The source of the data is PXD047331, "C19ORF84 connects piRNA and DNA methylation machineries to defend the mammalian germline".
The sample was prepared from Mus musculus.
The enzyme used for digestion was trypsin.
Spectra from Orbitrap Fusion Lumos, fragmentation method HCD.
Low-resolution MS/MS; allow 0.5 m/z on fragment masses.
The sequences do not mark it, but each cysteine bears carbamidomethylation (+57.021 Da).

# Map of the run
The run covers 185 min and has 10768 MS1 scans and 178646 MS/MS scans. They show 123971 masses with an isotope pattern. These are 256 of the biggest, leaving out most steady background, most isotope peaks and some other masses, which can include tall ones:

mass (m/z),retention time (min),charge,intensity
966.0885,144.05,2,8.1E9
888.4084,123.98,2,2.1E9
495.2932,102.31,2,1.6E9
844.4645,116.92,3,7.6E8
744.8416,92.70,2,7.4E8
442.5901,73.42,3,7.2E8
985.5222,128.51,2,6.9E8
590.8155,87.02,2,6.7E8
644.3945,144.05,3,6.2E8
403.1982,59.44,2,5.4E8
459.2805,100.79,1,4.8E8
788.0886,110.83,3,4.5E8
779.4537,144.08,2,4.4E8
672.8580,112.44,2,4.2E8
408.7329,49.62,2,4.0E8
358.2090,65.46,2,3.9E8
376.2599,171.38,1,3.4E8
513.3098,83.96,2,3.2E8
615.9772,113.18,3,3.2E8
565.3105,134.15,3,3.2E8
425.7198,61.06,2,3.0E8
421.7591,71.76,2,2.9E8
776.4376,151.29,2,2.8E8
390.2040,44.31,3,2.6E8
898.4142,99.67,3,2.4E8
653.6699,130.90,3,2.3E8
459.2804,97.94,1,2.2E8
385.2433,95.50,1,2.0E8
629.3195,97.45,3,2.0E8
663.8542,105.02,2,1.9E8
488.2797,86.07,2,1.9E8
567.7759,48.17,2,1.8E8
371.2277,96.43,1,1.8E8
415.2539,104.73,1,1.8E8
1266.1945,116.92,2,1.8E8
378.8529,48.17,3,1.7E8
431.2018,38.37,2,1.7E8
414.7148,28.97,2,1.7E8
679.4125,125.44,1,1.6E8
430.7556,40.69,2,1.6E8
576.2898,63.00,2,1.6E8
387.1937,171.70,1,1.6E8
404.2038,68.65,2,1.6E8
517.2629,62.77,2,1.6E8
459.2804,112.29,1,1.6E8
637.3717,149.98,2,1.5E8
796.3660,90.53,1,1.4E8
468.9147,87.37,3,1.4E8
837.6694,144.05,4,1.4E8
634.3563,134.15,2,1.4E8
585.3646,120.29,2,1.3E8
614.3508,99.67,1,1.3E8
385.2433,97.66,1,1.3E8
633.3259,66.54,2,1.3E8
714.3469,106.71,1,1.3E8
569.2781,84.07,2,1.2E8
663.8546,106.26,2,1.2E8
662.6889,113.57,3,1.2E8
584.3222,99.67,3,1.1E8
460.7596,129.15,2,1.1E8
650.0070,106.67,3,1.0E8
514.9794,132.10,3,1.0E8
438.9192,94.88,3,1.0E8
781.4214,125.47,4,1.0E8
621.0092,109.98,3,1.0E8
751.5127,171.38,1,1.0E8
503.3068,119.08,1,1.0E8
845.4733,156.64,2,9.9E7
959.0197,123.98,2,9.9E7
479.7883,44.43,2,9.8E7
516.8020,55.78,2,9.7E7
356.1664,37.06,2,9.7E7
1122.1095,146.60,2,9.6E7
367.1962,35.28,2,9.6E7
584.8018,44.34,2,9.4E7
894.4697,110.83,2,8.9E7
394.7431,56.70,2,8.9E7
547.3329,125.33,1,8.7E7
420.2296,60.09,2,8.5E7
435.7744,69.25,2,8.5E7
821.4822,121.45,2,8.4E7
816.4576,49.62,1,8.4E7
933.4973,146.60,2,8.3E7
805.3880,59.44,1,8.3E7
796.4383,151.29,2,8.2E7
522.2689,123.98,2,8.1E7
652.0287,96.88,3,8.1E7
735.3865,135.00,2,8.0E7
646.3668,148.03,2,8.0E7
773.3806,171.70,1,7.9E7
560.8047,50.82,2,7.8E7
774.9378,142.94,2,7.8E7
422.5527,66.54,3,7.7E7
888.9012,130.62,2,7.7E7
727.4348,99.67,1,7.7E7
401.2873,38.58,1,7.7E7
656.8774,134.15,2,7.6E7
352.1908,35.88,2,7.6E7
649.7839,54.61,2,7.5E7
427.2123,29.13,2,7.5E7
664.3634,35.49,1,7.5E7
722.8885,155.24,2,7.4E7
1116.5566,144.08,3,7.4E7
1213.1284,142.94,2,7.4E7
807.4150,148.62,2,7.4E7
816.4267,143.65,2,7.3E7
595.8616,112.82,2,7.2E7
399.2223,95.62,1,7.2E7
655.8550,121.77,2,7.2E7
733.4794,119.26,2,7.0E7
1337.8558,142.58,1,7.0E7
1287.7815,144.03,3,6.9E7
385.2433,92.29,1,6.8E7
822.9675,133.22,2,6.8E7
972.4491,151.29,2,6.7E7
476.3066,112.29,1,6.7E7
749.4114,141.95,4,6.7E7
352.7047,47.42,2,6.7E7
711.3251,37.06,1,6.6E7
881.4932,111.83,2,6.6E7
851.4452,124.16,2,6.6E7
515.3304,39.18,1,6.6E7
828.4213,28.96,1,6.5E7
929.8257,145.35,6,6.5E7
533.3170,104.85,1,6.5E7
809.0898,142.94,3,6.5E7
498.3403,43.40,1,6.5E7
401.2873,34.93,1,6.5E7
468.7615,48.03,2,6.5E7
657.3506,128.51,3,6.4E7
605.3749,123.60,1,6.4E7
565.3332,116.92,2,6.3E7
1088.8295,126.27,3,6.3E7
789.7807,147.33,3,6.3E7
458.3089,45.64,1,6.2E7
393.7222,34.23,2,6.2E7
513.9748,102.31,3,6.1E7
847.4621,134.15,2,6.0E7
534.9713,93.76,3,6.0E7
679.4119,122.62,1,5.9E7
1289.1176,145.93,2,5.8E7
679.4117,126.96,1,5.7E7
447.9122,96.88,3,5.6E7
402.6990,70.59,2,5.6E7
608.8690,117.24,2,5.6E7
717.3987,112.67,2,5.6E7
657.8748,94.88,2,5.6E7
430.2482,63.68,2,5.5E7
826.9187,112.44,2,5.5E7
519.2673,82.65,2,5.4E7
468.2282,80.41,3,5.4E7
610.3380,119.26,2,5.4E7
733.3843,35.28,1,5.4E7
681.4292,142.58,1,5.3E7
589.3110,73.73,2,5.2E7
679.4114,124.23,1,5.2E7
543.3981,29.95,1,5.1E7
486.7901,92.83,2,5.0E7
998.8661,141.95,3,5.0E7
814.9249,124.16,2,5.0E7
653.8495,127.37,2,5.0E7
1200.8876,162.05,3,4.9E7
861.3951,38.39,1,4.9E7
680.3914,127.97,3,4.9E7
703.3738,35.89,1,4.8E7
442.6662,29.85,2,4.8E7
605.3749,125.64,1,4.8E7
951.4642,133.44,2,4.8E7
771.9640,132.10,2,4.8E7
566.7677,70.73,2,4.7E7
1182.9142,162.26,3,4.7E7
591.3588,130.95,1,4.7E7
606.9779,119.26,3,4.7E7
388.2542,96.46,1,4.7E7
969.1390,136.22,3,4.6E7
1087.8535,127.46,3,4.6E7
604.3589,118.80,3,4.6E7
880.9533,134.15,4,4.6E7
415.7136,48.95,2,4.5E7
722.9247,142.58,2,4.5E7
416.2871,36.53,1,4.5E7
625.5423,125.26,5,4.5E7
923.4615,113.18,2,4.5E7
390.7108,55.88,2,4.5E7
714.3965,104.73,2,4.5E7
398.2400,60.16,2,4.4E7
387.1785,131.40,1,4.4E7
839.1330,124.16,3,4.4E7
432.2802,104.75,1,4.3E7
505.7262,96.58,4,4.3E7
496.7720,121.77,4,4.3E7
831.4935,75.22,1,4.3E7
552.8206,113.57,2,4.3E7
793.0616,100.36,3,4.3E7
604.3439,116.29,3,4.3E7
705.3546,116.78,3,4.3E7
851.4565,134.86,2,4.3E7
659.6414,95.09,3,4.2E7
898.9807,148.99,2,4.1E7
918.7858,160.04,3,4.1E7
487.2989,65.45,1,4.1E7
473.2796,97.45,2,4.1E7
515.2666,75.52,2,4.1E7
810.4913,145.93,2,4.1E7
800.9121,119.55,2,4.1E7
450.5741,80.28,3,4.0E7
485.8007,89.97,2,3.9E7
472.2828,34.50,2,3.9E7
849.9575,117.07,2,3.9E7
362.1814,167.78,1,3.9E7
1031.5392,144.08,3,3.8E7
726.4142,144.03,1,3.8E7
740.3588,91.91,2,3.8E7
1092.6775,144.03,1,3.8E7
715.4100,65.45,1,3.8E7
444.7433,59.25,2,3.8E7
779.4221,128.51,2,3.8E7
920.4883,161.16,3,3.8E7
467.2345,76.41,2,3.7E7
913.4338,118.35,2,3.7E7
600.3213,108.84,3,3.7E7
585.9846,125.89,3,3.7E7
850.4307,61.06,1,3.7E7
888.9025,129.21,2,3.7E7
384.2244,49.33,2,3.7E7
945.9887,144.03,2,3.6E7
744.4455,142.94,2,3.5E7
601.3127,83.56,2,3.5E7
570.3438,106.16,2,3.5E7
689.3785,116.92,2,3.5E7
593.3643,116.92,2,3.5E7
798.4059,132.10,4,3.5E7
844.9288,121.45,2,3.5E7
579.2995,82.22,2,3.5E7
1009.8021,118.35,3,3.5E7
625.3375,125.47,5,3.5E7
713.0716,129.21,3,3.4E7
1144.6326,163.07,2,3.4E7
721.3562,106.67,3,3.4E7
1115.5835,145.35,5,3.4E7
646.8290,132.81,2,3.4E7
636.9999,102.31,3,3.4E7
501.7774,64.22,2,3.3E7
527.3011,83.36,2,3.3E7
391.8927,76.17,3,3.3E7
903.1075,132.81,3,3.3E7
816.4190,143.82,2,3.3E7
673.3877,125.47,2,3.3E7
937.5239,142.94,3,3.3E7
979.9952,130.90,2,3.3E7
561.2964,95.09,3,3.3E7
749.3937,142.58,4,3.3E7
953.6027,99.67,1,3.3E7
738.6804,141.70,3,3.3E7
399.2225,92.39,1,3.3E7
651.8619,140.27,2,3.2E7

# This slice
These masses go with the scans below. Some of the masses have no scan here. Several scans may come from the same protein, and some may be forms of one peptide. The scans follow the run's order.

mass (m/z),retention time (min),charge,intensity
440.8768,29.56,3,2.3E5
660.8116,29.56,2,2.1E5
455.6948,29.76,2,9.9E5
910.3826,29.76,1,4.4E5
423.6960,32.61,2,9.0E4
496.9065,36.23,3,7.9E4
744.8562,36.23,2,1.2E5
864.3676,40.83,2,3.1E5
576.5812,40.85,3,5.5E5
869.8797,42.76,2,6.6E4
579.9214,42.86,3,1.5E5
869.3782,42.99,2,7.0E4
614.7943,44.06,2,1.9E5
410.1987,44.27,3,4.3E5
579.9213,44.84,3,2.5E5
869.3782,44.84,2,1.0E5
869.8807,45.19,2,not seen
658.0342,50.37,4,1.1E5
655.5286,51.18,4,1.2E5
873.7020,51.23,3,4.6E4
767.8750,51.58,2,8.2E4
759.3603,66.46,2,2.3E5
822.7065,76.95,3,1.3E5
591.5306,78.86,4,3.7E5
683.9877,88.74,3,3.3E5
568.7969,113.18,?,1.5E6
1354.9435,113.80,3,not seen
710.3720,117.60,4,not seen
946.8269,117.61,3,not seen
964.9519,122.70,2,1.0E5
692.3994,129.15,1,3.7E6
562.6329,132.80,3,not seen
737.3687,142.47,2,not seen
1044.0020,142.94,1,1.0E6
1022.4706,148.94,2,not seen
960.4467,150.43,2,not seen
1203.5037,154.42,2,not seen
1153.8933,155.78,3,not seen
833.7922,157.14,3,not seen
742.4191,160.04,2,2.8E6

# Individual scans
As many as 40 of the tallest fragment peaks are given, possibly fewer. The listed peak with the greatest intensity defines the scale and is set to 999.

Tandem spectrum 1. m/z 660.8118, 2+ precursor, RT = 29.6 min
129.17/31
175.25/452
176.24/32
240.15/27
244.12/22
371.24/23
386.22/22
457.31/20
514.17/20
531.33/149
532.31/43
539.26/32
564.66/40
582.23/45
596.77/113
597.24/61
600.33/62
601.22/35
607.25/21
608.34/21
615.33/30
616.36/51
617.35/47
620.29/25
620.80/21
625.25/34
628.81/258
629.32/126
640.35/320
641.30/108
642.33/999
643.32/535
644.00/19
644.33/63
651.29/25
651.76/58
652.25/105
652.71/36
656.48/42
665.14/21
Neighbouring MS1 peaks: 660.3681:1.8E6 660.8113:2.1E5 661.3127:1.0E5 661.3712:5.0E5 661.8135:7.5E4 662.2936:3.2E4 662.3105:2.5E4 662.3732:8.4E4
Putative peptide: KCNM[+15.9949]DQAGRPK [probable, 90%]
Matched peaks: 129.17 [y1-H2O+] | 244.12 [y2+] | 457.31 [y4+] | 596.77 [y10++] | 656.48 [y6+] | 665.14 [b5+]

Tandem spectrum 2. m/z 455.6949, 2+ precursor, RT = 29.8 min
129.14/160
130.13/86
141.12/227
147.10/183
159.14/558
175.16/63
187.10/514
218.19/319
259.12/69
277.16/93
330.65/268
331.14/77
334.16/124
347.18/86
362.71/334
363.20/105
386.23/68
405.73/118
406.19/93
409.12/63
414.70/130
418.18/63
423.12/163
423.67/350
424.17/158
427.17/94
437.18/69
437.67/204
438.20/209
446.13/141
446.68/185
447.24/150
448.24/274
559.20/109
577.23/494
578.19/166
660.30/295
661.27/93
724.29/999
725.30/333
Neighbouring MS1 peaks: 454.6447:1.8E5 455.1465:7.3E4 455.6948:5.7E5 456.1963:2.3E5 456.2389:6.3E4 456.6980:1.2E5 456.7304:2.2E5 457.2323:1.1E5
Putative peptide: GEM[+15.9949]ETEAK [secure, 99%]
Matched peaks: 129.14 [y1-H2O+] | 147.10 [y1+] | 159.14 [a2+] | 187.10 [b2+] | 218.19 [y2+] | 334.16 [b3+] | 347.18 [y3+] | 362.71 [y6++] | 418.18 [y7-H2O++] | 427.17 [y7++] | 446.68 [precursor-H2O++] | 448.24 [y4+] | 577.23 [y5+] | 578.19 [y5+ 13C] | 724.29 [y6+] | 725.30 [y6+ 13C]

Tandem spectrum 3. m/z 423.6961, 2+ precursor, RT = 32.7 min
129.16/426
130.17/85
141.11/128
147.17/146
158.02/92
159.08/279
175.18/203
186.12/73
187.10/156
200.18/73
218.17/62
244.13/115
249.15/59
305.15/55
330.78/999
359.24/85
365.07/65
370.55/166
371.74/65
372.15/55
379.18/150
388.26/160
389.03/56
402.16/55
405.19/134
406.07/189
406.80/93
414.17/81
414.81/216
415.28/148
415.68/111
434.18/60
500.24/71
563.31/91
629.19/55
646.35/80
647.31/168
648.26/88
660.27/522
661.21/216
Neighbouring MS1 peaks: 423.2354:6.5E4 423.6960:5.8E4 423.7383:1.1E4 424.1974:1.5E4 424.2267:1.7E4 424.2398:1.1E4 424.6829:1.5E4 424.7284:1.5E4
Putative peptide: GEPESEAK [secure, 99%]
Matched peaks: 129.16 [y1-H2O+] | 147.17 [y1+] | 159.08 [a2+] | 187.10 [b2+] | 200.18 [y2-H2O+] | 218.17 [y2+] | 330.78 [y6++] | 414.81 [precursor-H2O++] | 434.18 [y4+] | 500.24 [b5+] | 563.31 [y5+] | 629.19 [b6+] | 660.27 [y6+] | 661.21 [y6+ 13C]

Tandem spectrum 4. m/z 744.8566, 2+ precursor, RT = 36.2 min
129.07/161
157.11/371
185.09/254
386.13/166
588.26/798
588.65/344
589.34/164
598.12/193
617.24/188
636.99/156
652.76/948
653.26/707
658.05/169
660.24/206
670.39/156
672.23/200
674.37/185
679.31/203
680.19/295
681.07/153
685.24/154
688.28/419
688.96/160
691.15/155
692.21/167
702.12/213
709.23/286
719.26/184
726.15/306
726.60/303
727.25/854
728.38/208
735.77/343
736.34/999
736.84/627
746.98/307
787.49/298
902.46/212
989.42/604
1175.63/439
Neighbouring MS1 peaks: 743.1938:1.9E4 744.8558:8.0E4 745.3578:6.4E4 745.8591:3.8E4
Putative peptide: LAEGESDNRNQQK [secure, 99%]
Matched peaks: 129.07 [y1-H2O+] | 157.11 [a2+] | 185.09 [b2+] | 386.13 [y3-NH3+] | 588.26 [y10++] | 652.76 [y11++] | 674.37 [a7+] | 679.31 [y12-H2O++] | 688.28 [y12++] | 702.12 [b7+] | 735.77 [precursor-H2O++] | 736.84 [precursor-NH3++] | 787.49 [y6+] | 902.46 [y7+] | 989.42 [y8+] | 1175.63 [y10+]

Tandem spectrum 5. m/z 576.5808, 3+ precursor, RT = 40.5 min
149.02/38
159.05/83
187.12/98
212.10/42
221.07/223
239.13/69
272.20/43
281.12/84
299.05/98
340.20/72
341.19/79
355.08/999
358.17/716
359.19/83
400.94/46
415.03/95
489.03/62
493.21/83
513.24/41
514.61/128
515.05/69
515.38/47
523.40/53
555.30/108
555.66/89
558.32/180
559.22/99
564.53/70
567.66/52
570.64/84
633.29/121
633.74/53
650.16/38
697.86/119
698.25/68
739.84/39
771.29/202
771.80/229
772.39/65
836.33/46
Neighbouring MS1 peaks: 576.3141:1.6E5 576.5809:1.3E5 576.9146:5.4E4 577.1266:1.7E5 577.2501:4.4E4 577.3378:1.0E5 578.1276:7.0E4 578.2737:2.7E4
Putative peptide: GEM[+15.9949]ETEAKGESESEAK [probable, 90%]
Matched peaks: 159.05 [a2+] | 187.12 [b2+] | 514.61 [y14+++] | 570.64 [precursor-H2O+++] | 633.29 [y12++ or y6-NH3+] | 650.16 [y6+] | 697.86 [y13++] | 771.80 [y14++] | 836.33 [y8+]

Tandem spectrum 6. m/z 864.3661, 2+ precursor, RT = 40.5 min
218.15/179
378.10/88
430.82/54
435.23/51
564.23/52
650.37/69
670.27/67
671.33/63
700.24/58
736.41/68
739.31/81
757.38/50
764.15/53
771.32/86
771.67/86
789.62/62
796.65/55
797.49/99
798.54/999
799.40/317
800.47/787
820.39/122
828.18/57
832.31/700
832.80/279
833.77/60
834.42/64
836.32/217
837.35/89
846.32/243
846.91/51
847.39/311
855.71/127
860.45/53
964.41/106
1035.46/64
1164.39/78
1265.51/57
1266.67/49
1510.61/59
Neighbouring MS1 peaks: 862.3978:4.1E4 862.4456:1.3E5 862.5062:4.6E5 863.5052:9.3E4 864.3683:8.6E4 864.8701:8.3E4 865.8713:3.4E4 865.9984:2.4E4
Same neutral mass as scan 5, in a different charge state and at about the same time. The peaks in common include scan 5's y6+, y8+ and y14++.
Putative peptide: GEM[+15.9949]ETEAKGESESEAK [probable, 90%]
Matched peaks: 218.15 [y2+] | 435.23 [a4+] | 564.23 [b5+] | 650.37 [y6+] | 764.15 [b7+] | 771.32 [y14++] | 836.32 [y8+] | 837.35 [y8+ 13C] | 964.41 [y9+] | 1035.46 [y10+] | 1164.39 [y11+] | 1265.51 [y12+] | 1266.67 [y12+ 13C] | 1510.61 [b14+]

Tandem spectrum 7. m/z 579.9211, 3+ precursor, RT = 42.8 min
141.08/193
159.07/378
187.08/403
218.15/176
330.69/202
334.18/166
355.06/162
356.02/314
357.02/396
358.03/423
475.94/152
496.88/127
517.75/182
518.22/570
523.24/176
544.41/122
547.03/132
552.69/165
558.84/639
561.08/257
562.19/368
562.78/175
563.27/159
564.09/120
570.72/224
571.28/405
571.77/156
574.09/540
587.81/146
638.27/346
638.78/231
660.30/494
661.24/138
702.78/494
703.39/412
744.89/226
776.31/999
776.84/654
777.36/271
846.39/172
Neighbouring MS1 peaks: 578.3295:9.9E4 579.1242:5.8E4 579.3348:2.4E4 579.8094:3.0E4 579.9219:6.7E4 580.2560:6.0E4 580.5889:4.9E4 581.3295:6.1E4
Relative to scan 2, this peptide measures about 827.37 Da heavier. The peaks in common include scan 2's b2+, b3+ and y2+. Moved by the same mass, divided by the ion's charge: that scan's y6++ to 776.31 (y14++ here).
Putative peptide: GEM[+15.9949]ETEAKGEPESEAK [secure, 99%]
Matched peaks: 159.07 [a2+] | 187.08 [b2+] | 218.15 [y2+] | 330.69 [y6++] | 334.18 [b3+] | 518.22 [y14+++] | 523.24 [y10++] | 561.08 [y15+++] | 574.09 [precursor-H2O+++] | 587.81 [y11++] | 638.27 [y12++] | 660.30 [y6+] | 661.24 [y6+ 13C] | 702.78 [y13++] | 776.31 [y14++] | 846.39 [y8+]

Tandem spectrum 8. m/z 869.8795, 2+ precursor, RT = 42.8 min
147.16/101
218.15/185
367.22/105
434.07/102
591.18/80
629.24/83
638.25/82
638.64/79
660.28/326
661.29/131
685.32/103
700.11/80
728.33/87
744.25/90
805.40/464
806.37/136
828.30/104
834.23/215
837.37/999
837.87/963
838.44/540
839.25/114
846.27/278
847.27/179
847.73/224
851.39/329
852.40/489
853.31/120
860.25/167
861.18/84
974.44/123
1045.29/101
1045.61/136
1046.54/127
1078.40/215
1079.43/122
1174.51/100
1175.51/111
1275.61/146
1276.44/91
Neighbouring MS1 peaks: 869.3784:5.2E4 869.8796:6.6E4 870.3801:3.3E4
Putative peptide: GEM[+15.9949]ETEAKGEPESEAK at M+1 [secure, 99%]
Matched peaks: 147.16 [y1+] | 218.15 [y2+] | 434.07 [y4+] | 629.24 [y12-H2O++] | 638.25 [y12++] | 660.28 [y6+] | 661.29 [y6+ 13C] | 828.30 [y8-H2O+] | 846.27 [y8+] | 847.27 [y8+ 13C] | 860.25 [precursor-H2O++] | 974.44 [y9+] | 1045.61 [y10+] | 1078.40 [b10+] | 1079.43 [b10+ 13C] | 1174.51 [y11+] | 1175.51 [b11+] | 1275.61 [y12+] | 1276.44 [y12+ 13C]

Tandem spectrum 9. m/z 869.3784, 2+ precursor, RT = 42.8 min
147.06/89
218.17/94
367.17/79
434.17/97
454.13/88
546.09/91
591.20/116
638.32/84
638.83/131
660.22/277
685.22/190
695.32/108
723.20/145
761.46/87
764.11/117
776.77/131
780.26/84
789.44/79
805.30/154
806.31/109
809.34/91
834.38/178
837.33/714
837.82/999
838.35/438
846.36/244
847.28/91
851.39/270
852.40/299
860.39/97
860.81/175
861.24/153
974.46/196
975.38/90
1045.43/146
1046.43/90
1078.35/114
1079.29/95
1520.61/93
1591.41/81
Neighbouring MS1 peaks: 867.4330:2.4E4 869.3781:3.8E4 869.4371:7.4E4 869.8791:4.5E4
The same neutral mass as scan 7, at another charge and at about the same time. The peaks in common include that scan's y2+, y6+, y8+, y12++ and y14++.
Putative peptide: GEM[+15.9949]ETEAKGEPESEAK [secure, 99%]
Matched peaks: 147.06 [y1+] | 218.17 [y2+] | 434.17 [y4+] | 546.09 [b5-H2O+] | 638.32 [y12++] | 660.22 [y6+] | 764.11 [b7+] | 776.77 [y14++] | 789.44 [y7+] | 846.36 [y8+] | 847.28 [y8+ 13C] | 860.39 [precursor-H2O++] | 974.46 [y9+] | 975.38 [y9+ 13C] | 1045.43 [y10+] | 1046.43 [y10+ 13C] | 1078.35 [b10+] | 1079.29 [b10+ 13C] | 1520.61 [b14+]

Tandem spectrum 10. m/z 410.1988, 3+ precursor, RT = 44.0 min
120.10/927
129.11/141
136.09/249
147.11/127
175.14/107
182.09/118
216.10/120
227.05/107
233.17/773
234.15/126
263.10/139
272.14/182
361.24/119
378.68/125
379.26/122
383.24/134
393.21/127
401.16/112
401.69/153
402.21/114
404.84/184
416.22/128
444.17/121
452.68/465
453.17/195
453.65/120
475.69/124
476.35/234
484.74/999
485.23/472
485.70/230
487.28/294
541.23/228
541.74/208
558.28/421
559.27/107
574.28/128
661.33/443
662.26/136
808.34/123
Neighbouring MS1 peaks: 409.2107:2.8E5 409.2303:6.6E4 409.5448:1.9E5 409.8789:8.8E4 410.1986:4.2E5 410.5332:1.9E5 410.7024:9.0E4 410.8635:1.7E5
Putative peptide: FICM[+15.9949]SSSKPR [secure, 99%]
Matched peaks: 120.10 [Imm-F] | 175.14 [y1+] | 233.17 [a2+] | 272.14 [y2+] | 383.24 [y3-NH3+] | 393.21 [a3+] | 404.84 [y7++] | 484.74 [y8++] | 487.28 [y4+] | 541.23 [y9++] | 574.28 [y5+] | 661.33 [y6+] | 662.26 [y6+ 13C] | 808.34 [y7+]

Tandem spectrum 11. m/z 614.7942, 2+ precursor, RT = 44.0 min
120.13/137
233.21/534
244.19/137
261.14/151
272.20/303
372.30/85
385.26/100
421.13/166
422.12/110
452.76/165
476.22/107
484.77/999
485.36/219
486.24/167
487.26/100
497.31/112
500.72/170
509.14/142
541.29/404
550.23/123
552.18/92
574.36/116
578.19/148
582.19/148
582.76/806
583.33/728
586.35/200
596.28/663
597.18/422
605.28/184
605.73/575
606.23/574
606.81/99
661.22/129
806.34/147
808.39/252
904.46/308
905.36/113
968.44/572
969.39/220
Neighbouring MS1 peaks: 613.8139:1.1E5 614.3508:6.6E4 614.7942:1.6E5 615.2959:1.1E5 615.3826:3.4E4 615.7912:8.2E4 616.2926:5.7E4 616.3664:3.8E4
The same neutral mass as scan 10, at another charge and at about the same time. Recurring here: that scan's y2+, y4+, y5+, y6+, y7+, y8++ and y9++.
Putative peptide: FICM[+15.9949]SSSKPR [secure, 99%]
Matched peaks: 233.21 [a2+] | 261.14 [b2+] | 272.20 [y2+] | 421.13 [b3+] | 484.77 [y8++] | 487.26 [y4+] | 541.29 [y9++] | 550.23 [b4-H2O+] | 574.36 [y5+] | 605.73 [precursor-H2O++] | 661.22 [y6+] | 808.39 [y7+] | 968.44 [y8+] | 969.39 [y8+ 13C]

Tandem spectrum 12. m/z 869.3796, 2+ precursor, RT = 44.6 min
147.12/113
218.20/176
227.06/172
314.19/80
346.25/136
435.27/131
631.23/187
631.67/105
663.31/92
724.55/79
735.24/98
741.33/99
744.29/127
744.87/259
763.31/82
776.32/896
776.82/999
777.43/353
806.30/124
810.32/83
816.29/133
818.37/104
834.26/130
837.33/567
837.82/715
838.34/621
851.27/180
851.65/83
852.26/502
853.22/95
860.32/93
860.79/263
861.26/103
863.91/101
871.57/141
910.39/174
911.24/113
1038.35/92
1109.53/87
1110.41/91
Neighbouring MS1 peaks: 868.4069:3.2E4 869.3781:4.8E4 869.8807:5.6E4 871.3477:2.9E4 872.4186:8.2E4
Relative to scan 2, this peptide measures about 827.37 Da heavier. Shared peaks include scan 2's y1+, y2+ and y6+. Moved by the same mass, divided by the ion's charge: that scan's y6++ to 776.82 (y14++ here).
Putative peptide: GEPESEAKGEM[+15.9949]ETEAK [secure, 99%]
Matched peaks: 147.12 [y1+] | 218.20 [y2+] | 663.31 [y12++] | 724.55 [y6+] | 776.82 [y14++] | 810.32 [b8-H2O+] | 860.32 [precursor-H2O++] | 910.39 [y8+] | 911.24 [y8+ 13C] | 1038.35 [y9+] | 1109.53 [y10+]

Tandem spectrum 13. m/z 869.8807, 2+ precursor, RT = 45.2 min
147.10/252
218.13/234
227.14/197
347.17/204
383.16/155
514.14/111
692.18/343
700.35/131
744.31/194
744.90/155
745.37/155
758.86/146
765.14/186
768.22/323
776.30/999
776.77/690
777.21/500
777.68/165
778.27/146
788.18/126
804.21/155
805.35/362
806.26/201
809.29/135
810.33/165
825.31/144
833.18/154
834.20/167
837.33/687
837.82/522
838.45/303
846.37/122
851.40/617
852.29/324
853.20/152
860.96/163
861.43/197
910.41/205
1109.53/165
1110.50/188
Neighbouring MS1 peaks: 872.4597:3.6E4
Putative peptide: GEPESEAKGEM[+15.9949]ETEAK at M+1 [secure, 99%]
Matched peaks: 147.10 [y1+] | 218.13 [y2+] | 347.17 [y3+] | 700.35 [b7+] | 776.30 [y14++] | 810.33 [b8-H2O+] | 910.41 [y8+] | 1109.53 [y10+]

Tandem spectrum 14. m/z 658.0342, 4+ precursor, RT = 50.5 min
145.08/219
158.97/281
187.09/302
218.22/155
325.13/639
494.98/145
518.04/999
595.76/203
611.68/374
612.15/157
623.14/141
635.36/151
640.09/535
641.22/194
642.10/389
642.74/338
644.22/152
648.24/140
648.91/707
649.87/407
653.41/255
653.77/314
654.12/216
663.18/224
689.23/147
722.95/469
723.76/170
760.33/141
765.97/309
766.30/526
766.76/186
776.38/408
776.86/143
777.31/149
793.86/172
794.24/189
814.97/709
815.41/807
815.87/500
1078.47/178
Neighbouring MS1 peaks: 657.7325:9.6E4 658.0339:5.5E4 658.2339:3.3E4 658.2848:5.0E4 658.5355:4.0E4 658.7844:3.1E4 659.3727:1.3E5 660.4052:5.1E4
Compared with scan 12, the neutral mass is about 891.36 Da heavier. Recurring here: that scan's y2+, y12++ and y14++.
Putative peptide: GEM[+15.9949]ETEAKGEPESEAKGEM[+15.9949]ETEAK [probable, 90%]
Matched peaks: 158.97 [a2+] | 187.09 [b2+] | 218.22 [y2+] | 518.04 [y14+++] | 644.22 [b12-NH3++ or b12-H2O++] | 653.77 [precursor-H2O++++] | 663.18 [y12++] | 766.30 [y21+++] | 776.38 [y14++] | 815.41 [y22+++] | 1078.47 [b10+]

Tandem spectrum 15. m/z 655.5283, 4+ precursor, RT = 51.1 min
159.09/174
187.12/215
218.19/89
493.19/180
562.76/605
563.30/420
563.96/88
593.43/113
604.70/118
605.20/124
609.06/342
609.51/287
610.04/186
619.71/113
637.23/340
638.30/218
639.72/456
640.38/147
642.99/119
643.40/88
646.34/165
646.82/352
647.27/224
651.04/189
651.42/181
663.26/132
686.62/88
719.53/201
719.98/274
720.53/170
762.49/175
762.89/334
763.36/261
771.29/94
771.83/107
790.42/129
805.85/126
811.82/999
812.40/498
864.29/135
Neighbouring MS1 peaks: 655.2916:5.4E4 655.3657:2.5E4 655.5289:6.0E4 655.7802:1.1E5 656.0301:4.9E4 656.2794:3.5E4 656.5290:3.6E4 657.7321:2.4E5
Putative peptide: GEM[+15.9949]ETEAKGESESEAKGEM[+15.9949]ETEAK [probable, 90%]
Matched peaks: 159.09 [a2+] | 187.12 [b2+] | 218.19 [y2+] | 619.71 [y11++ or y17+++] | 651.04 [precursor-H2O++++] | 663.26 [y12++] | 762.89 [y21+++] | 771.83 [y14++] | 811.82 [y22+++] | 864.29 [y16++ or a8+]

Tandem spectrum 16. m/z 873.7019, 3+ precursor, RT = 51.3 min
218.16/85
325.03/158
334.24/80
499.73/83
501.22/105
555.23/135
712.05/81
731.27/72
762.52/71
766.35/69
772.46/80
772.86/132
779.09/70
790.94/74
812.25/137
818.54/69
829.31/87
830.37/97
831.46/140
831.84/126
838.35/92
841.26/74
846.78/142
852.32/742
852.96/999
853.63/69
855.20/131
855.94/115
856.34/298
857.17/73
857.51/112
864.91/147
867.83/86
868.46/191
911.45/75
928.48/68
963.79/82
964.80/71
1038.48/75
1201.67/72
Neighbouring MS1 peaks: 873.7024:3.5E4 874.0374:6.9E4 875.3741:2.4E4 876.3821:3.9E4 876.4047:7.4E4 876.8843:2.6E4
Putative peptide: GEM[+15.9949]ETEAKGESESEAKGEM[+15.9949]ETEAK [probable, 90%]
Matched peaks: 218.16 [y2+] | 334.24 [b3+] | 555.23 [y10++] | 762.52 [y14-H2O++] | 846.78 [b16-H2O++ or b16-NH3++] | 852.96 [y7+] | 867.83 [precursor-H2O+++] | 928.48 [y17++] | 963.79 [y18++] | 1038.48 [y9+] | 1201.67 [b22++]

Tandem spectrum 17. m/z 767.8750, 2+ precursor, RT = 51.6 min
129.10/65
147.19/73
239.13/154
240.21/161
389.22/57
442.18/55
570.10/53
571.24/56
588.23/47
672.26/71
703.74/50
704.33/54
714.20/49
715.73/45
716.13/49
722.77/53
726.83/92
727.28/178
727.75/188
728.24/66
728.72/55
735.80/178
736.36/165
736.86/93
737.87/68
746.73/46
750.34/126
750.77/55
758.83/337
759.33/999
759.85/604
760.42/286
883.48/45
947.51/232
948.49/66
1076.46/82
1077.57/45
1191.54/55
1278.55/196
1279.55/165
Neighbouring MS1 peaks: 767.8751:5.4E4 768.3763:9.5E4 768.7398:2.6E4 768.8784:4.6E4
Putative peptide: QKSDEPQM[+15.9949]SVLEK [secure, 99%]
Matched peaks: 129.10 [y1-H2O+] | 147.19 [y1+] | 239.13 [b2-H2O+] | 240.21 [b2-NH3+] | 389.22 [y3+] | 442.18 [b4-NH3+] | 570.10 [b5-H2O+] | 571.24 [b5-NH3+] | 588.23 [b5+] | 703.74 [y12++] | 704.33 [y6-H2O+] | 759.33 [precursor-H2O++] | 759.85 [precursor-NH3++] | 947.51 [y8+] | 948.49 [y8+ 13C] | 1076.46 [y9+] | 1077.57 [y9+ 13C] | 1191.54 [y10+] | 1278.55 [y11+] | 1279.55 [y11+ 13C]

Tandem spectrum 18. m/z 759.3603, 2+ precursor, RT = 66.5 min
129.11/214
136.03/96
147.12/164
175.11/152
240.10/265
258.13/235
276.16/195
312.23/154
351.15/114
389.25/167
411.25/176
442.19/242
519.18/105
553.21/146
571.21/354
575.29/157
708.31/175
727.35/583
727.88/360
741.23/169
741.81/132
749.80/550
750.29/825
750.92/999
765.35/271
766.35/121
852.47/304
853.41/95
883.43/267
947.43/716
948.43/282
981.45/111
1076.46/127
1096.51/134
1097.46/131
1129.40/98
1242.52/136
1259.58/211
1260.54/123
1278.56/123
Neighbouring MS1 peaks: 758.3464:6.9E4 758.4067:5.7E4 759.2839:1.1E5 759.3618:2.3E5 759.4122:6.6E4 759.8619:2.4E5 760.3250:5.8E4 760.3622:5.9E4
Compared with scan 17, the neutral mass is about 17.03 Da lighter. Recurring here: that scan's y1+, y3+, y8+, y9+ and y11+. Shifted by that mass: that scan's b5+ to 571.21.
Putative peptide: [-17.0265]-QKSDEPQM[+15.9949]SVLEK [secure, 99%]
Matched peaks: 129.11 [y1-H2O+] | 147.12 [y1+] | 240.10 [b2+] | 258.13 [y2-H2O+] | 276.16 [y2+] | 389.25 [y3+] | 442.19 [b4+] | 553.21 [b5-H2O+] | 571.21 [b5+] | 575.29 [y5+] | 750.29 [precursor-H2O++] | 947.43 [y8+] | 948.43 [y8+ 13C] | 1076.46 [y9+] | 1129.40 [b10+] | 1242.52 [b11+] | 1278.56 [y11+]

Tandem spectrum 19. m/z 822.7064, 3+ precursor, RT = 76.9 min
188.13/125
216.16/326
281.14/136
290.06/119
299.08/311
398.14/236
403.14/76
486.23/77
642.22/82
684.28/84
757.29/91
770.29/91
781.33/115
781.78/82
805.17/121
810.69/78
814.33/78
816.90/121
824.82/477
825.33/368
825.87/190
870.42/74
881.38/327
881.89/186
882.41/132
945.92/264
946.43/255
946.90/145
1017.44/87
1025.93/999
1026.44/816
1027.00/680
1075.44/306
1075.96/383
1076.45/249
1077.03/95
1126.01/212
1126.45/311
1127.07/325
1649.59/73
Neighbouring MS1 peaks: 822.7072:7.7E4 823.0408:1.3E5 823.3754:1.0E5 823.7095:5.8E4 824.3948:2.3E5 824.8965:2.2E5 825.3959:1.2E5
Putative peptide: NTTVCEISSGDETSDIDRPGGQK [secure, 99%]
Matched peaks: 188.13 [a2+] | 216.16 [b2+] | 299.08 [b3-H2O+] | 398.14 [b4-H2O+] | 486.23 [y5+] | 642.22 [y6+] | 684.28 [y19+++] | 757.29 [y7+] | 781.33 [y15++] | 816.90 [precursor-H2O+++] | 824.82 [y16++] | 870.42 [y8+] | 881.38 [y17++] | 945.92 [y18++] | 1017.44 [y19-NH3++ or y19-H2O++] | 1025.93 [y19++] | 1075.96 [y20++] | 1126.45 [y21++]

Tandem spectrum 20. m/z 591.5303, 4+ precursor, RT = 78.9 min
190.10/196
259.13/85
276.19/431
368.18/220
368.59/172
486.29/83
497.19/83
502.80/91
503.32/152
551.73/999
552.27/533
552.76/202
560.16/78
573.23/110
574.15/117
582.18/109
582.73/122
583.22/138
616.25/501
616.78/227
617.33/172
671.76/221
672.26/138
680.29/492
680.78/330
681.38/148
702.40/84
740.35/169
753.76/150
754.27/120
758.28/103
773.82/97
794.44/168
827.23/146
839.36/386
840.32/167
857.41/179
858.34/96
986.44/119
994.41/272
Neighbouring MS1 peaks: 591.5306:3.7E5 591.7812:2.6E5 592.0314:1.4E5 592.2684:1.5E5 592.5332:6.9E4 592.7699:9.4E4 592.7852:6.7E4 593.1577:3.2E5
Putative peptide: EEIKEEVFQEPAEEERDTR [probable, 90%]
Matched peaks: 259.13 [b2+] | 276.19 [y2+] | 551.73 [y9++] | 616.25 [y10++] | 680.78 [y11++] | 702.40 [y17+++] | 740.35 [b6-H2O+] | 753.76 [y12++] | 758.28 [b6+] | 839.36 [b7-H2O+] | 840.32 [b7-H2O+ 13C] | 857.41 [b7+] | 858.34 [b7+ 13C] | 986.44 [b8-H2O+]

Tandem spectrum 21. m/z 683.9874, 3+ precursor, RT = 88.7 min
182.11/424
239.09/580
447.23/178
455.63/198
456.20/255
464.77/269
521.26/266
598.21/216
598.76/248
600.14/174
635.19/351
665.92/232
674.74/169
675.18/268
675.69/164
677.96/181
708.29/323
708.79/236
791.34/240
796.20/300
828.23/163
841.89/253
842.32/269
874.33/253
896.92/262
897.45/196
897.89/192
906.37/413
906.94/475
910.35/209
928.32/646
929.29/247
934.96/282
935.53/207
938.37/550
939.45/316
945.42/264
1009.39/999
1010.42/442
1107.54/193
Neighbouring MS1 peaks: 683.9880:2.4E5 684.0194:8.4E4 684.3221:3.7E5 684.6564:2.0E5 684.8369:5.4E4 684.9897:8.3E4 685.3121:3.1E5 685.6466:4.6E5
Putative peptide: SCHNTLTNIAM[+15.9949]RPGLEGY [probable, 85%]; else SCHNTLTNIAMRP[+15.9949]GLEGY [outside chance, 15%]
Matched peaks for the leading candidate: 182.11 [y1+] | 239.09 [y2+] | 464.77 [b8++] | 521.26 [b9++] | 600.14 [b5+] | 635.19 [y6+] | 677.96 [precursor-H2O+++] | 708.29 [b12++] | 791.34 [y7+] | 796.20 [b7-H2O+] | 842.32 [b15++] | 897.45 [b16-H2O++] | 906.37 [b16++] | 910.35 [b8-H2O+] | 928.32 [b8+] | 929.29 [b8+ 13C] | 934.96 [b17++] | 938.37 [y8+] | 939.45 [y8+ 13C] | 1009.39 [y9+] | 1010.42 [y9+ 13C]

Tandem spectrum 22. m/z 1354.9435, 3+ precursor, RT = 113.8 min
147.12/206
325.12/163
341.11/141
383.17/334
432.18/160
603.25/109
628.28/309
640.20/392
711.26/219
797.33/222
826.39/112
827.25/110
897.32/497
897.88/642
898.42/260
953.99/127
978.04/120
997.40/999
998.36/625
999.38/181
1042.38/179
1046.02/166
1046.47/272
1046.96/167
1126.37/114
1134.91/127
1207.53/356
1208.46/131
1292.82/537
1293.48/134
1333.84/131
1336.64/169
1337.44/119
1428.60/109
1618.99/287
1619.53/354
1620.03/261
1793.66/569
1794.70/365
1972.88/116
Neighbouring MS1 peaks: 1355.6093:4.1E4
Putative peptide: ADPQDLADPQDRGDSQDM[+15.9949]PSLPGTSDEPIPSGQPVCPR at M+1 [probable, 85%]; else something else [outside chance, 15%]
Matched peaks: 432.18 [y3+] | 628.28 [y5+] | 640.20 [b6+] | 711.26 [b7+] | 826.39 [b8+] | 897.88 [y17++] | 953.99 [y18++] | 997.40 [y9+] | 998.36 [y9+ 13C] | 1046.47 [y20++] | 1126.37 [b21-NH3++ or b21-H2O++] | 1134.91 [b21++] | 1207.53 [y11+] | 1208.46 [y11+ 13C] | 1292.82 [y36+++] | 1336.64 [y12+] | 1428.60 [b27++] | 1618.99 [y30++] | 1793.66 [y17+] | 1794.70 [y17+ 13C]

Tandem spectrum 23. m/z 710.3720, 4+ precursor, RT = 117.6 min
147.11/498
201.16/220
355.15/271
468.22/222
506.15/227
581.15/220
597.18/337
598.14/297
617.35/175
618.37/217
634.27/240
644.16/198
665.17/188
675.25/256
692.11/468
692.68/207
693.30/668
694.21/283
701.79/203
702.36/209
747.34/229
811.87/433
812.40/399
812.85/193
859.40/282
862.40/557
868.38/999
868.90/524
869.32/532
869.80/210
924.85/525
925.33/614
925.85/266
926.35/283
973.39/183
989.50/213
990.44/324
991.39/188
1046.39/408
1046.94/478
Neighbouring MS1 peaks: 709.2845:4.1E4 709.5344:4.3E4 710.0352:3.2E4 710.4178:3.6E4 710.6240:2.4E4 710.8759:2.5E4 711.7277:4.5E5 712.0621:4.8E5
Putative peptide: EVADEVTRPRPAGDELLQDIQVM[+15.9949]LK [probable, 90%]
Matched peaks: 147.11 [y1+] | 506.15 [y4+] | 634.27 [y5+] | 747.34 [y6+] | 811.87 [b15++] | 859.40 [b16-H2O++] | 862.40 [y7+] | 868.38 [b16++] | 925.33 [b17++] | 973.39 [y8-NH3+] | 989.50 [b18++] | 990.44 [y8+] | 991.39 [y8+ 13C] | 1046.94 [b19++]

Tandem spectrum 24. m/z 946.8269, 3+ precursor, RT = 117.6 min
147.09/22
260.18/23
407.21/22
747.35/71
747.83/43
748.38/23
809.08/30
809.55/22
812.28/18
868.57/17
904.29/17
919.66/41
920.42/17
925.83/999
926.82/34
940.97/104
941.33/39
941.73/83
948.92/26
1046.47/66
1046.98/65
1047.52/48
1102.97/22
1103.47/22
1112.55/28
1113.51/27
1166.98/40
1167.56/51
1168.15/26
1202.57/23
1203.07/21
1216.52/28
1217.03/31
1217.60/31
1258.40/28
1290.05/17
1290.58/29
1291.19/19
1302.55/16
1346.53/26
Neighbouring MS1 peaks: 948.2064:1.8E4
Putative peptide: EVADEVTRPRPAGDELLQDIQVM[+15.9949]LK [probable, 90%]
Matched peaks: 147.09 [y1+] | 260.18 [y2+] | 407.21 [y3+] | 809.08 [y21+++] | 940.97 [precursor-H2O+++] | 1046.47 [b19++] | 1102.97 [b20++] | 1166.98 [b21++]

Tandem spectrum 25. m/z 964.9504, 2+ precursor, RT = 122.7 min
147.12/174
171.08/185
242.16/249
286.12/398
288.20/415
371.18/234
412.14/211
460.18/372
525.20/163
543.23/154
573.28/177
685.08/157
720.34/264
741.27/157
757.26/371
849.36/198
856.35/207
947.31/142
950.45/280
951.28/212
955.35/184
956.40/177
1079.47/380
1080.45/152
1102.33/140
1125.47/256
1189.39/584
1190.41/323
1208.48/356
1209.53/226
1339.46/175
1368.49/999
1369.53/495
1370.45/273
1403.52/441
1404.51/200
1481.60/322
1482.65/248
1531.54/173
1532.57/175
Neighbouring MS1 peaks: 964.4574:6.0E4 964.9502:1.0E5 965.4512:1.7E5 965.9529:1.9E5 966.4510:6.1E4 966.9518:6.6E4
Putative peptide: STASTLCEETEFLGDIR [secure, 99%]
Matched peaks: 171.08 [b2-H2O+] | 242.16 [b3-H2O+] | 288.20 [y2+] | 460.18 [y4+] | 543.23 [b6-H2O+] | 573.28 [y5+] | 685.08 [y11++] | 720.34 [y6+] | 741.27 [y12++] | 849.36 [y7+] | 950.45 [y8+] | 951.28 [y8+ 13C] | 1079.47 [y9+] | 1208.48 [y10+] | 1368.49 [y11+] | 1369.53 [y11+ 13C] | 1481.60 [y12+] | 1482.65 [y12+ 13C]

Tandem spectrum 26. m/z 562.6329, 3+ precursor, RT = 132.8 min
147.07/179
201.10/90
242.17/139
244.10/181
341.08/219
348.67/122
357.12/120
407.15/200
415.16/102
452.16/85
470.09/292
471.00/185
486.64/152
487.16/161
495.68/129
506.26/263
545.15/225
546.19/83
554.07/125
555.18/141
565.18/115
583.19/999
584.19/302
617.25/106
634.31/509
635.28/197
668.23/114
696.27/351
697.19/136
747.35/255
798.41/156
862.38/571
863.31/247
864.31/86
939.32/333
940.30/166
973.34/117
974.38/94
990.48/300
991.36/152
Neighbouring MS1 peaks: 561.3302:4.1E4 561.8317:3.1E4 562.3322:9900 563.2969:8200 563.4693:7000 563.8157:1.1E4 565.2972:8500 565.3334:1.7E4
Against scan 23, the neutral mass is about 1152.58 Da lighter. The peaks in common include scan 23's y1+, y4+, y5+, y6+, y7+ and y8+. Moved by the same mass, divided by the ion's charge: that scan's b17++ to 348.67 (b7++ here).
Putative peptide: PAGDELLQDIQVM[+15.9949]LK [secure, 99%]
Matched peaks: 147.07 [y1+] | 242.17 [y2-H2O+] | 341.08 [b4+] | 348.67 [b7++] | 407.15 [y3+] | 452.16 [b5-H2O+] | 470.09 [b5+] | 486.64 [y8-H2O++] | 495.68 [y8++] | 506.26 [y4+] | 555.18 [a6+] | 565.18 [b6-H2O+] | 583.19 [b6+] | 584.19 [b6+ 13C] | 617.25 [y5-NH3+] | 634.31 [y5+] | 635.28 [y5+ 13C] | 696.27 [b7+] | 697.19 [b7+ 13C] | 747.35 [y6+] | 862.38 [y7+] | 863.31 [y7+ 13C] | 939.32 [b9+] | 940.30 [b9+ 13C] | 990.48 [y8+] | 991.36 [y8+ 13C]

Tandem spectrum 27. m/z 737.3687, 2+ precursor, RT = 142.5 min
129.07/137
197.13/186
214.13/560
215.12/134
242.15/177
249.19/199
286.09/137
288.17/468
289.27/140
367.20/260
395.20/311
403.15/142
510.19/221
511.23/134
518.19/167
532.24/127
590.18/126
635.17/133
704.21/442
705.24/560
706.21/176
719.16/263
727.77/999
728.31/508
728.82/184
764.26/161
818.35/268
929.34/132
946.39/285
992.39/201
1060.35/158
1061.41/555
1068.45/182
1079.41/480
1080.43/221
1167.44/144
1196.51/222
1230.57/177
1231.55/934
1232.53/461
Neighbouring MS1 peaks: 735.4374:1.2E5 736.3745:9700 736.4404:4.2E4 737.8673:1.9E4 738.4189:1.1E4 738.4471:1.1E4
Putative peptide: LEFHLHGGTSYGR [outside chance, 30%]; else QLERENAELESR [outside chance, 20%]; else something else [uncertain, 50%]
Matched peaks for the leading candidate: 214.13 [y2-H2O+] | 395.20 [y3+] | 728.31 [precursor-H2O++] | 929.34 [y9-H2O+] | 992.39 [b9+] | 1061.41 [b10-H2O+] | 1079.41 [b10+] | 1080.43 [b10+ 13C] | 1231.55 [y11+] | 1232.53 [y11+ 13C]

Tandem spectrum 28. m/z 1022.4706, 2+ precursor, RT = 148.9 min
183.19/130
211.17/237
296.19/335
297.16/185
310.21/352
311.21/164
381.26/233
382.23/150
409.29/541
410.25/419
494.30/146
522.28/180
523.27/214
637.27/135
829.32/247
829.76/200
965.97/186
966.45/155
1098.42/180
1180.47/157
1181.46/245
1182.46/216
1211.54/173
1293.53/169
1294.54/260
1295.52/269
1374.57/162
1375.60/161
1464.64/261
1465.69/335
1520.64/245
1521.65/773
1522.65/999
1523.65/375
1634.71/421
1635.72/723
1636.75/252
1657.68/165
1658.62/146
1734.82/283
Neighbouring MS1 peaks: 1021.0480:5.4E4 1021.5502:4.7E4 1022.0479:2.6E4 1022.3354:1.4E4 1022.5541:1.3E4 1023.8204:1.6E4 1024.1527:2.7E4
Putative peptide: LADSPGEYLQEFEENFR [probable, 90%]
Matched peaks: 523.27 [b6-H2O+] | 829.32 [y13++] | 965.97 [y16++] | 1098.42 [y8+] | 1211.54 [y9+] | 1374.57 [y10+] | 1375.60 [y10+ 13C] | 1657.68 [y13+] | 1658.62 [y13+ 13C]

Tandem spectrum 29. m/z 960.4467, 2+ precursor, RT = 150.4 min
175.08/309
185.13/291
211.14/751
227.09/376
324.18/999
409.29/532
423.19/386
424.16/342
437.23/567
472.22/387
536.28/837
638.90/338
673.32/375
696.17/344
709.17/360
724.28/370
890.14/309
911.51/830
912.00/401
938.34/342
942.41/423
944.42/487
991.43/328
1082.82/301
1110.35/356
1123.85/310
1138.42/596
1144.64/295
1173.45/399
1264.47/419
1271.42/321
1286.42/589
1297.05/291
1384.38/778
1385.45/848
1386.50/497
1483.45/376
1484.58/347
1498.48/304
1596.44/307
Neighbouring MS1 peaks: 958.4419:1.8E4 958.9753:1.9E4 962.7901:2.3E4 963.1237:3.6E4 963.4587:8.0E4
Putative peptide: LPLIVIDDDDDGS[+79.9663]PDLK [probable, 95%]
Matched peaks: 211.14 [b2+] | 324.18 [b3+] | 409.29 [a4+] | 437.23 [b4+] | 472.22 [y4+] | 536.28 [b5+] | 696.17 [y6+] | 911.51 [precursor-H3PO4++] | 1173.45 [y11-H3PO4+] | 1271.42 [y11+] | 1286.42 [y12-H3PO4+] | 1384.38 [y12+] | 1385.45 [y13-H3PO4+] | 1386.50 [y13-H3PO4+ 13C] | 1483.45 [y13+] | 1484.58 [y13+ 13C] | 1596.44 [y14+]

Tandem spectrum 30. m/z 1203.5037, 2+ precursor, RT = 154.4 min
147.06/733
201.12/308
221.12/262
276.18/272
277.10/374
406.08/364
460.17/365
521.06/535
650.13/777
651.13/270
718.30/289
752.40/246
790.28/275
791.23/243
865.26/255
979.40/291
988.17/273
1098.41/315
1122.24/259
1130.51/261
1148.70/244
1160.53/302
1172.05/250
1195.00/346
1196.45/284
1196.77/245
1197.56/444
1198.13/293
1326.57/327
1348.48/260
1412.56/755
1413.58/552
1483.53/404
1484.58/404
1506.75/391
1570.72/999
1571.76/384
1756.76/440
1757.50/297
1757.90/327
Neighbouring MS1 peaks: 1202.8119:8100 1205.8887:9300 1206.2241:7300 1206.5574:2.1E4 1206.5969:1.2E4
Putative peptide: DEM[+15.9949]EEWSASEAM[+15.9949]LFEEALEK [secure, 99%]
Matched peaks: 147.06 [y1+] | 276.18 [y2+] | 460.17 [y4+] | 521.06 [b4+] | 650.13 [b5+] | 651.13 [b5+ 13C] | 718.30 [y6+] | 865.26 [y7+] | 1196.45 [y10+] | 1412.56 [y12+] | 1413.58 [y12+ 13C] | 1483.53 [y13+] | 1484.58 [y13+ 13C] | 1570.72 [y14+] | 1571.76 [y14+ 13C] | 1756.76 [y15+]

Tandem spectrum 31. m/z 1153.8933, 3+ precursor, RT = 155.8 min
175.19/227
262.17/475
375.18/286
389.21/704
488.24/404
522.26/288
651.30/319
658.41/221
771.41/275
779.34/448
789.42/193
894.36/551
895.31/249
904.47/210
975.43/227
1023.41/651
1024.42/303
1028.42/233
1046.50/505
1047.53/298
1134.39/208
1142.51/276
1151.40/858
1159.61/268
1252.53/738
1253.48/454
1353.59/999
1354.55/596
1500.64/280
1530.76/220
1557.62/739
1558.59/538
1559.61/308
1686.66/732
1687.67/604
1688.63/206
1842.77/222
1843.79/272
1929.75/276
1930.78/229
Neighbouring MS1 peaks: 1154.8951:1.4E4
Putative peptide: LFQVSTLDAALSGNLSGVEGFTTQEDQEM[+15.9949]LSR [secure, 99%]
Matched peaks: 175.19 [y1+] | 262.17 [y2+] | 375.18 [y3+] | 389.21 [b3+] | 488.24 [b4+] | 522.26 [y4+] | 651.30 [y5+] | 658.41 [b6-H2O+] | 771.41 [b7-H2O+] | 779.34 [y6+] | 789.42 [b7+] | 894.36 [y7+] | 895.31 [y7+ 13C] | 904.47 [b8+] | 975.43 [b9+] | 1023.41 [y8+] | 1024.42 [y8+ 13C] | 1028.42 [b10-H2O+] | 1046.50 [b10+] | 1047.53 [b10+ 13C] | 1134.39 [y9-NH3+] | 1151.40 [y9+] | 1159.61 [b11+] | 1252.53 [y10+] | 1253.48 [y10+ 13C] | 1353.59 [y11+] | 1354.55 [y11+ 13C] | 1500.64 [y12+] | 1530.76 [b15+] | 1557.62 [y13+] | 1558.59 [y13+ 13C] | 1686.66 [y14+] | 1687.67 [y14+ 13C] | 1842.77 [y16+] | 1843.79 [y16+ 13C] | 1929.75 [y17+] | 1930.78 [y17+ 13C]

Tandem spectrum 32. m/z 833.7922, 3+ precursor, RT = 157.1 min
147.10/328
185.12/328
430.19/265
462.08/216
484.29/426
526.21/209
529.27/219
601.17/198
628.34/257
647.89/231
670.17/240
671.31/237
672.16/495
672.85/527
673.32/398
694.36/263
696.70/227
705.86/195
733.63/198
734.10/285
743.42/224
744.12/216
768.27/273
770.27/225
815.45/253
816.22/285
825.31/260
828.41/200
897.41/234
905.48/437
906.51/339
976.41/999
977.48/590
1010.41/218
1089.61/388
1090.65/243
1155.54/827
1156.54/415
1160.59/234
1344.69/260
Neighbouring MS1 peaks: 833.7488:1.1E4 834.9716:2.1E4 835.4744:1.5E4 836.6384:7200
Putative peptide: KLLEPICDADPSALANYVVALVK [secure, 99%]
Matched peaks: 147.10 [y1+] | 430.19 [y4+] | 484.29 [b4+] | 529.27 [y5+] | 628.34 [y6+] | 670.17 [b12++] | 672.85 [y13++] | 694.36 [b6+] | 696.70 [b13-H2O++] | 705.86 [b13++] | 905.48 [y8+] | 976.41 [y9+] | 977.48 [y9+ 13C] | 1089.61 [y10+] | 1090.65 [y10+ 13C] | 1155.54 [b10+] | 1156.54 [b10+ 13C] | 1160.59 [y11+] | 1344.69 [y13+]

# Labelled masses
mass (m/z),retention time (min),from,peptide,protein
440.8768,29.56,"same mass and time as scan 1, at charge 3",KCNM[+15.9949]DQAGRPK,Mcm5
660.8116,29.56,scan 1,KCNM[+15.9949]DQAGRPK,Mcm5
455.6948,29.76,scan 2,GEM[+15.9949]ETEAK,Gcna
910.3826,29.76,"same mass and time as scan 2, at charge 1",GEM[+15.9949]ETEAK,Gcna
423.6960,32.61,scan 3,GEPESEAK,Gcna
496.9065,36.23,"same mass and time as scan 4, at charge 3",LAEGESDNRNQQK,Mta2
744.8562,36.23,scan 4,LAEGESDNRNQQK,Mta2
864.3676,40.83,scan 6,GEM[+15.9949]ETEAKGESESEAK,Gcna
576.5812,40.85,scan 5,GEM[+15.9949]ETEAKGESESEAK,Gcna
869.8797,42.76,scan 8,GEM[+15.9949]ETEAKGEPESEAK at M+1,Gcna
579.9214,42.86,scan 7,GEM[+15.9949]ETEAKGEPESEAK,Gcna
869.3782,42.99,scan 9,GEM[+15.9949]ETEAKGEPESEAK,Gcna
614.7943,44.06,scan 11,FICM[+15.9949]SSSKPR,Gcna
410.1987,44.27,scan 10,FICM[+15.9949]SSSKPR,Gcna
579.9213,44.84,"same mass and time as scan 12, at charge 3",GEPESEAKGEM[+15.9949]ETEAK,Gcna
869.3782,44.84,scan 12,GEPESEAKGEM[+15.9949]ETEAK,Gcna
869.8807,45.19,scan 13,GEPESEAKGEM[+15.9949]ETEAK at M+1,Gcna
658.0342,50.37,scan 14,GEM[+15.9949]ETEAKGEPESEAKGEM[+15.9949]ETEAK,Gcna
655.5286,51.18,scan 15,GEM[+15.9949]ETEAKGESESEAKGEM[+15.9949]ETEAK,Gcna
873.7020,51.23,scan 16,GEM[+15.9949]ETEAKGESESEAKGEM[+15.9949]ETEAK,Gcna
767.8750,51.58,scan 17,QKSDEPQM[+15.9949]SVLEK,Gcna
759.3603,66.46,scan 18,[-17.0265]-QKSDEPQM[+15.9949]SVLEK,Gcna
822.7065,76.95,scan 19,NTTVCEISSGDETSDIDRPGGQK,Gcna
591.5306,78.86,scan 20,EEIKEEVFQEPAEEERDTR,Rbm27
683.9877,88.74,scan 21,SCHNTLTNIAM[+15.9949]RPGLEGY (site uncertain),Mcm5
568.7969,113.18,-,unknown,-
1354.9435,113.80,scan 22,ADPQDLADPQDRGDSQDM[+15.9949]PSLPGTSDEPIPSGQPVCPR at M+1,Gcna
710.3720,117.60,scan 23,EVADEVTRPRPAGDELLQDIQVM[+15.9949]LK,Mcm5
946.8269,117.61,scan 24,EVADEVTRPRPAGDELLQDIQVM[+15.9949]LK,Mcm5
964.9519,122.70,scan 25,STASTLCEETEFLGDIR,Prdm11
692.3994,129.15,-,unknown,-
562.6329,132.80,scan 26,PAGDELLQDIQVM[+15.9949]LK,Mcm5
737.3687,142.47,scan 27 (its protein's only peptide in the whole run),LEFHLHGGTSYGR (only a guess),"Pot1, if the peptide is right (rests on one peptide)"
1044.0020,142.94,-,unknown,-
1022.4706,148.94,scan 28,LADSPGEYLQEFEENFR,Prdm11
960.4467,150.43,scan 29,LPLIVIDDDDDGS[+79.9663]PDLK,Gcna
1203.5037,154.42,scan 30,DEM[+15.9949]EEWSASEAM[+15.9949]LFEEALEK,Mta2
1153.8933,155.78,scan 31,LFQVSTLDAALSGNLSGVEGFTTQEDQEM[+15.9949]LSR,Mcm5
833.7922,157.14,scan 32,KLLEPICDADPSALANYVVALVK,Rbm27
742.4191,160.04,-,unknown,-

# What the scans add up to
- Scans 1, 21, 23, 24, 26 and 31: 5 peptides of DNA replication licensing factor MCM5 (Mcm5, P49718). These scans cover residues 105-129, 174-191, 196-206 and 643-674 of its 734 residues.
- Scans 2, 3, 5, 6, 7, 8, 9, 10, 11, 12, 13, 14, 15, 16, 17, 18, 19, 22 and 29: 12 peptides of Germ cell nuclear acidic protein (Gcna, A0A1D9BZF0). These scans cover residues 83-122, 126-138, 175-182, 215-238, 247-270, 402-411 and 435-472 of its 507 residues.
- Scans 4 and 30: 2 peptides of Metastasis-associated protein MTA2 (Mta2, Q9R190). These scans cover residues 161-173 and 263-282 of its 668 residues.
- Scans 20 and 32: 2 peptides of RNA-binding protein 27 (Rbm27, Q5SFM8). These scans cover residues 15-37 and 96-114 of its 1060 residues.
- Scans 25 and 28: 2 peptides of PR domain-containing protein 11 (Prdm11, A0A5F8MPE3). These scans cover residues 802-818 and 917-933 of its 1172 residues.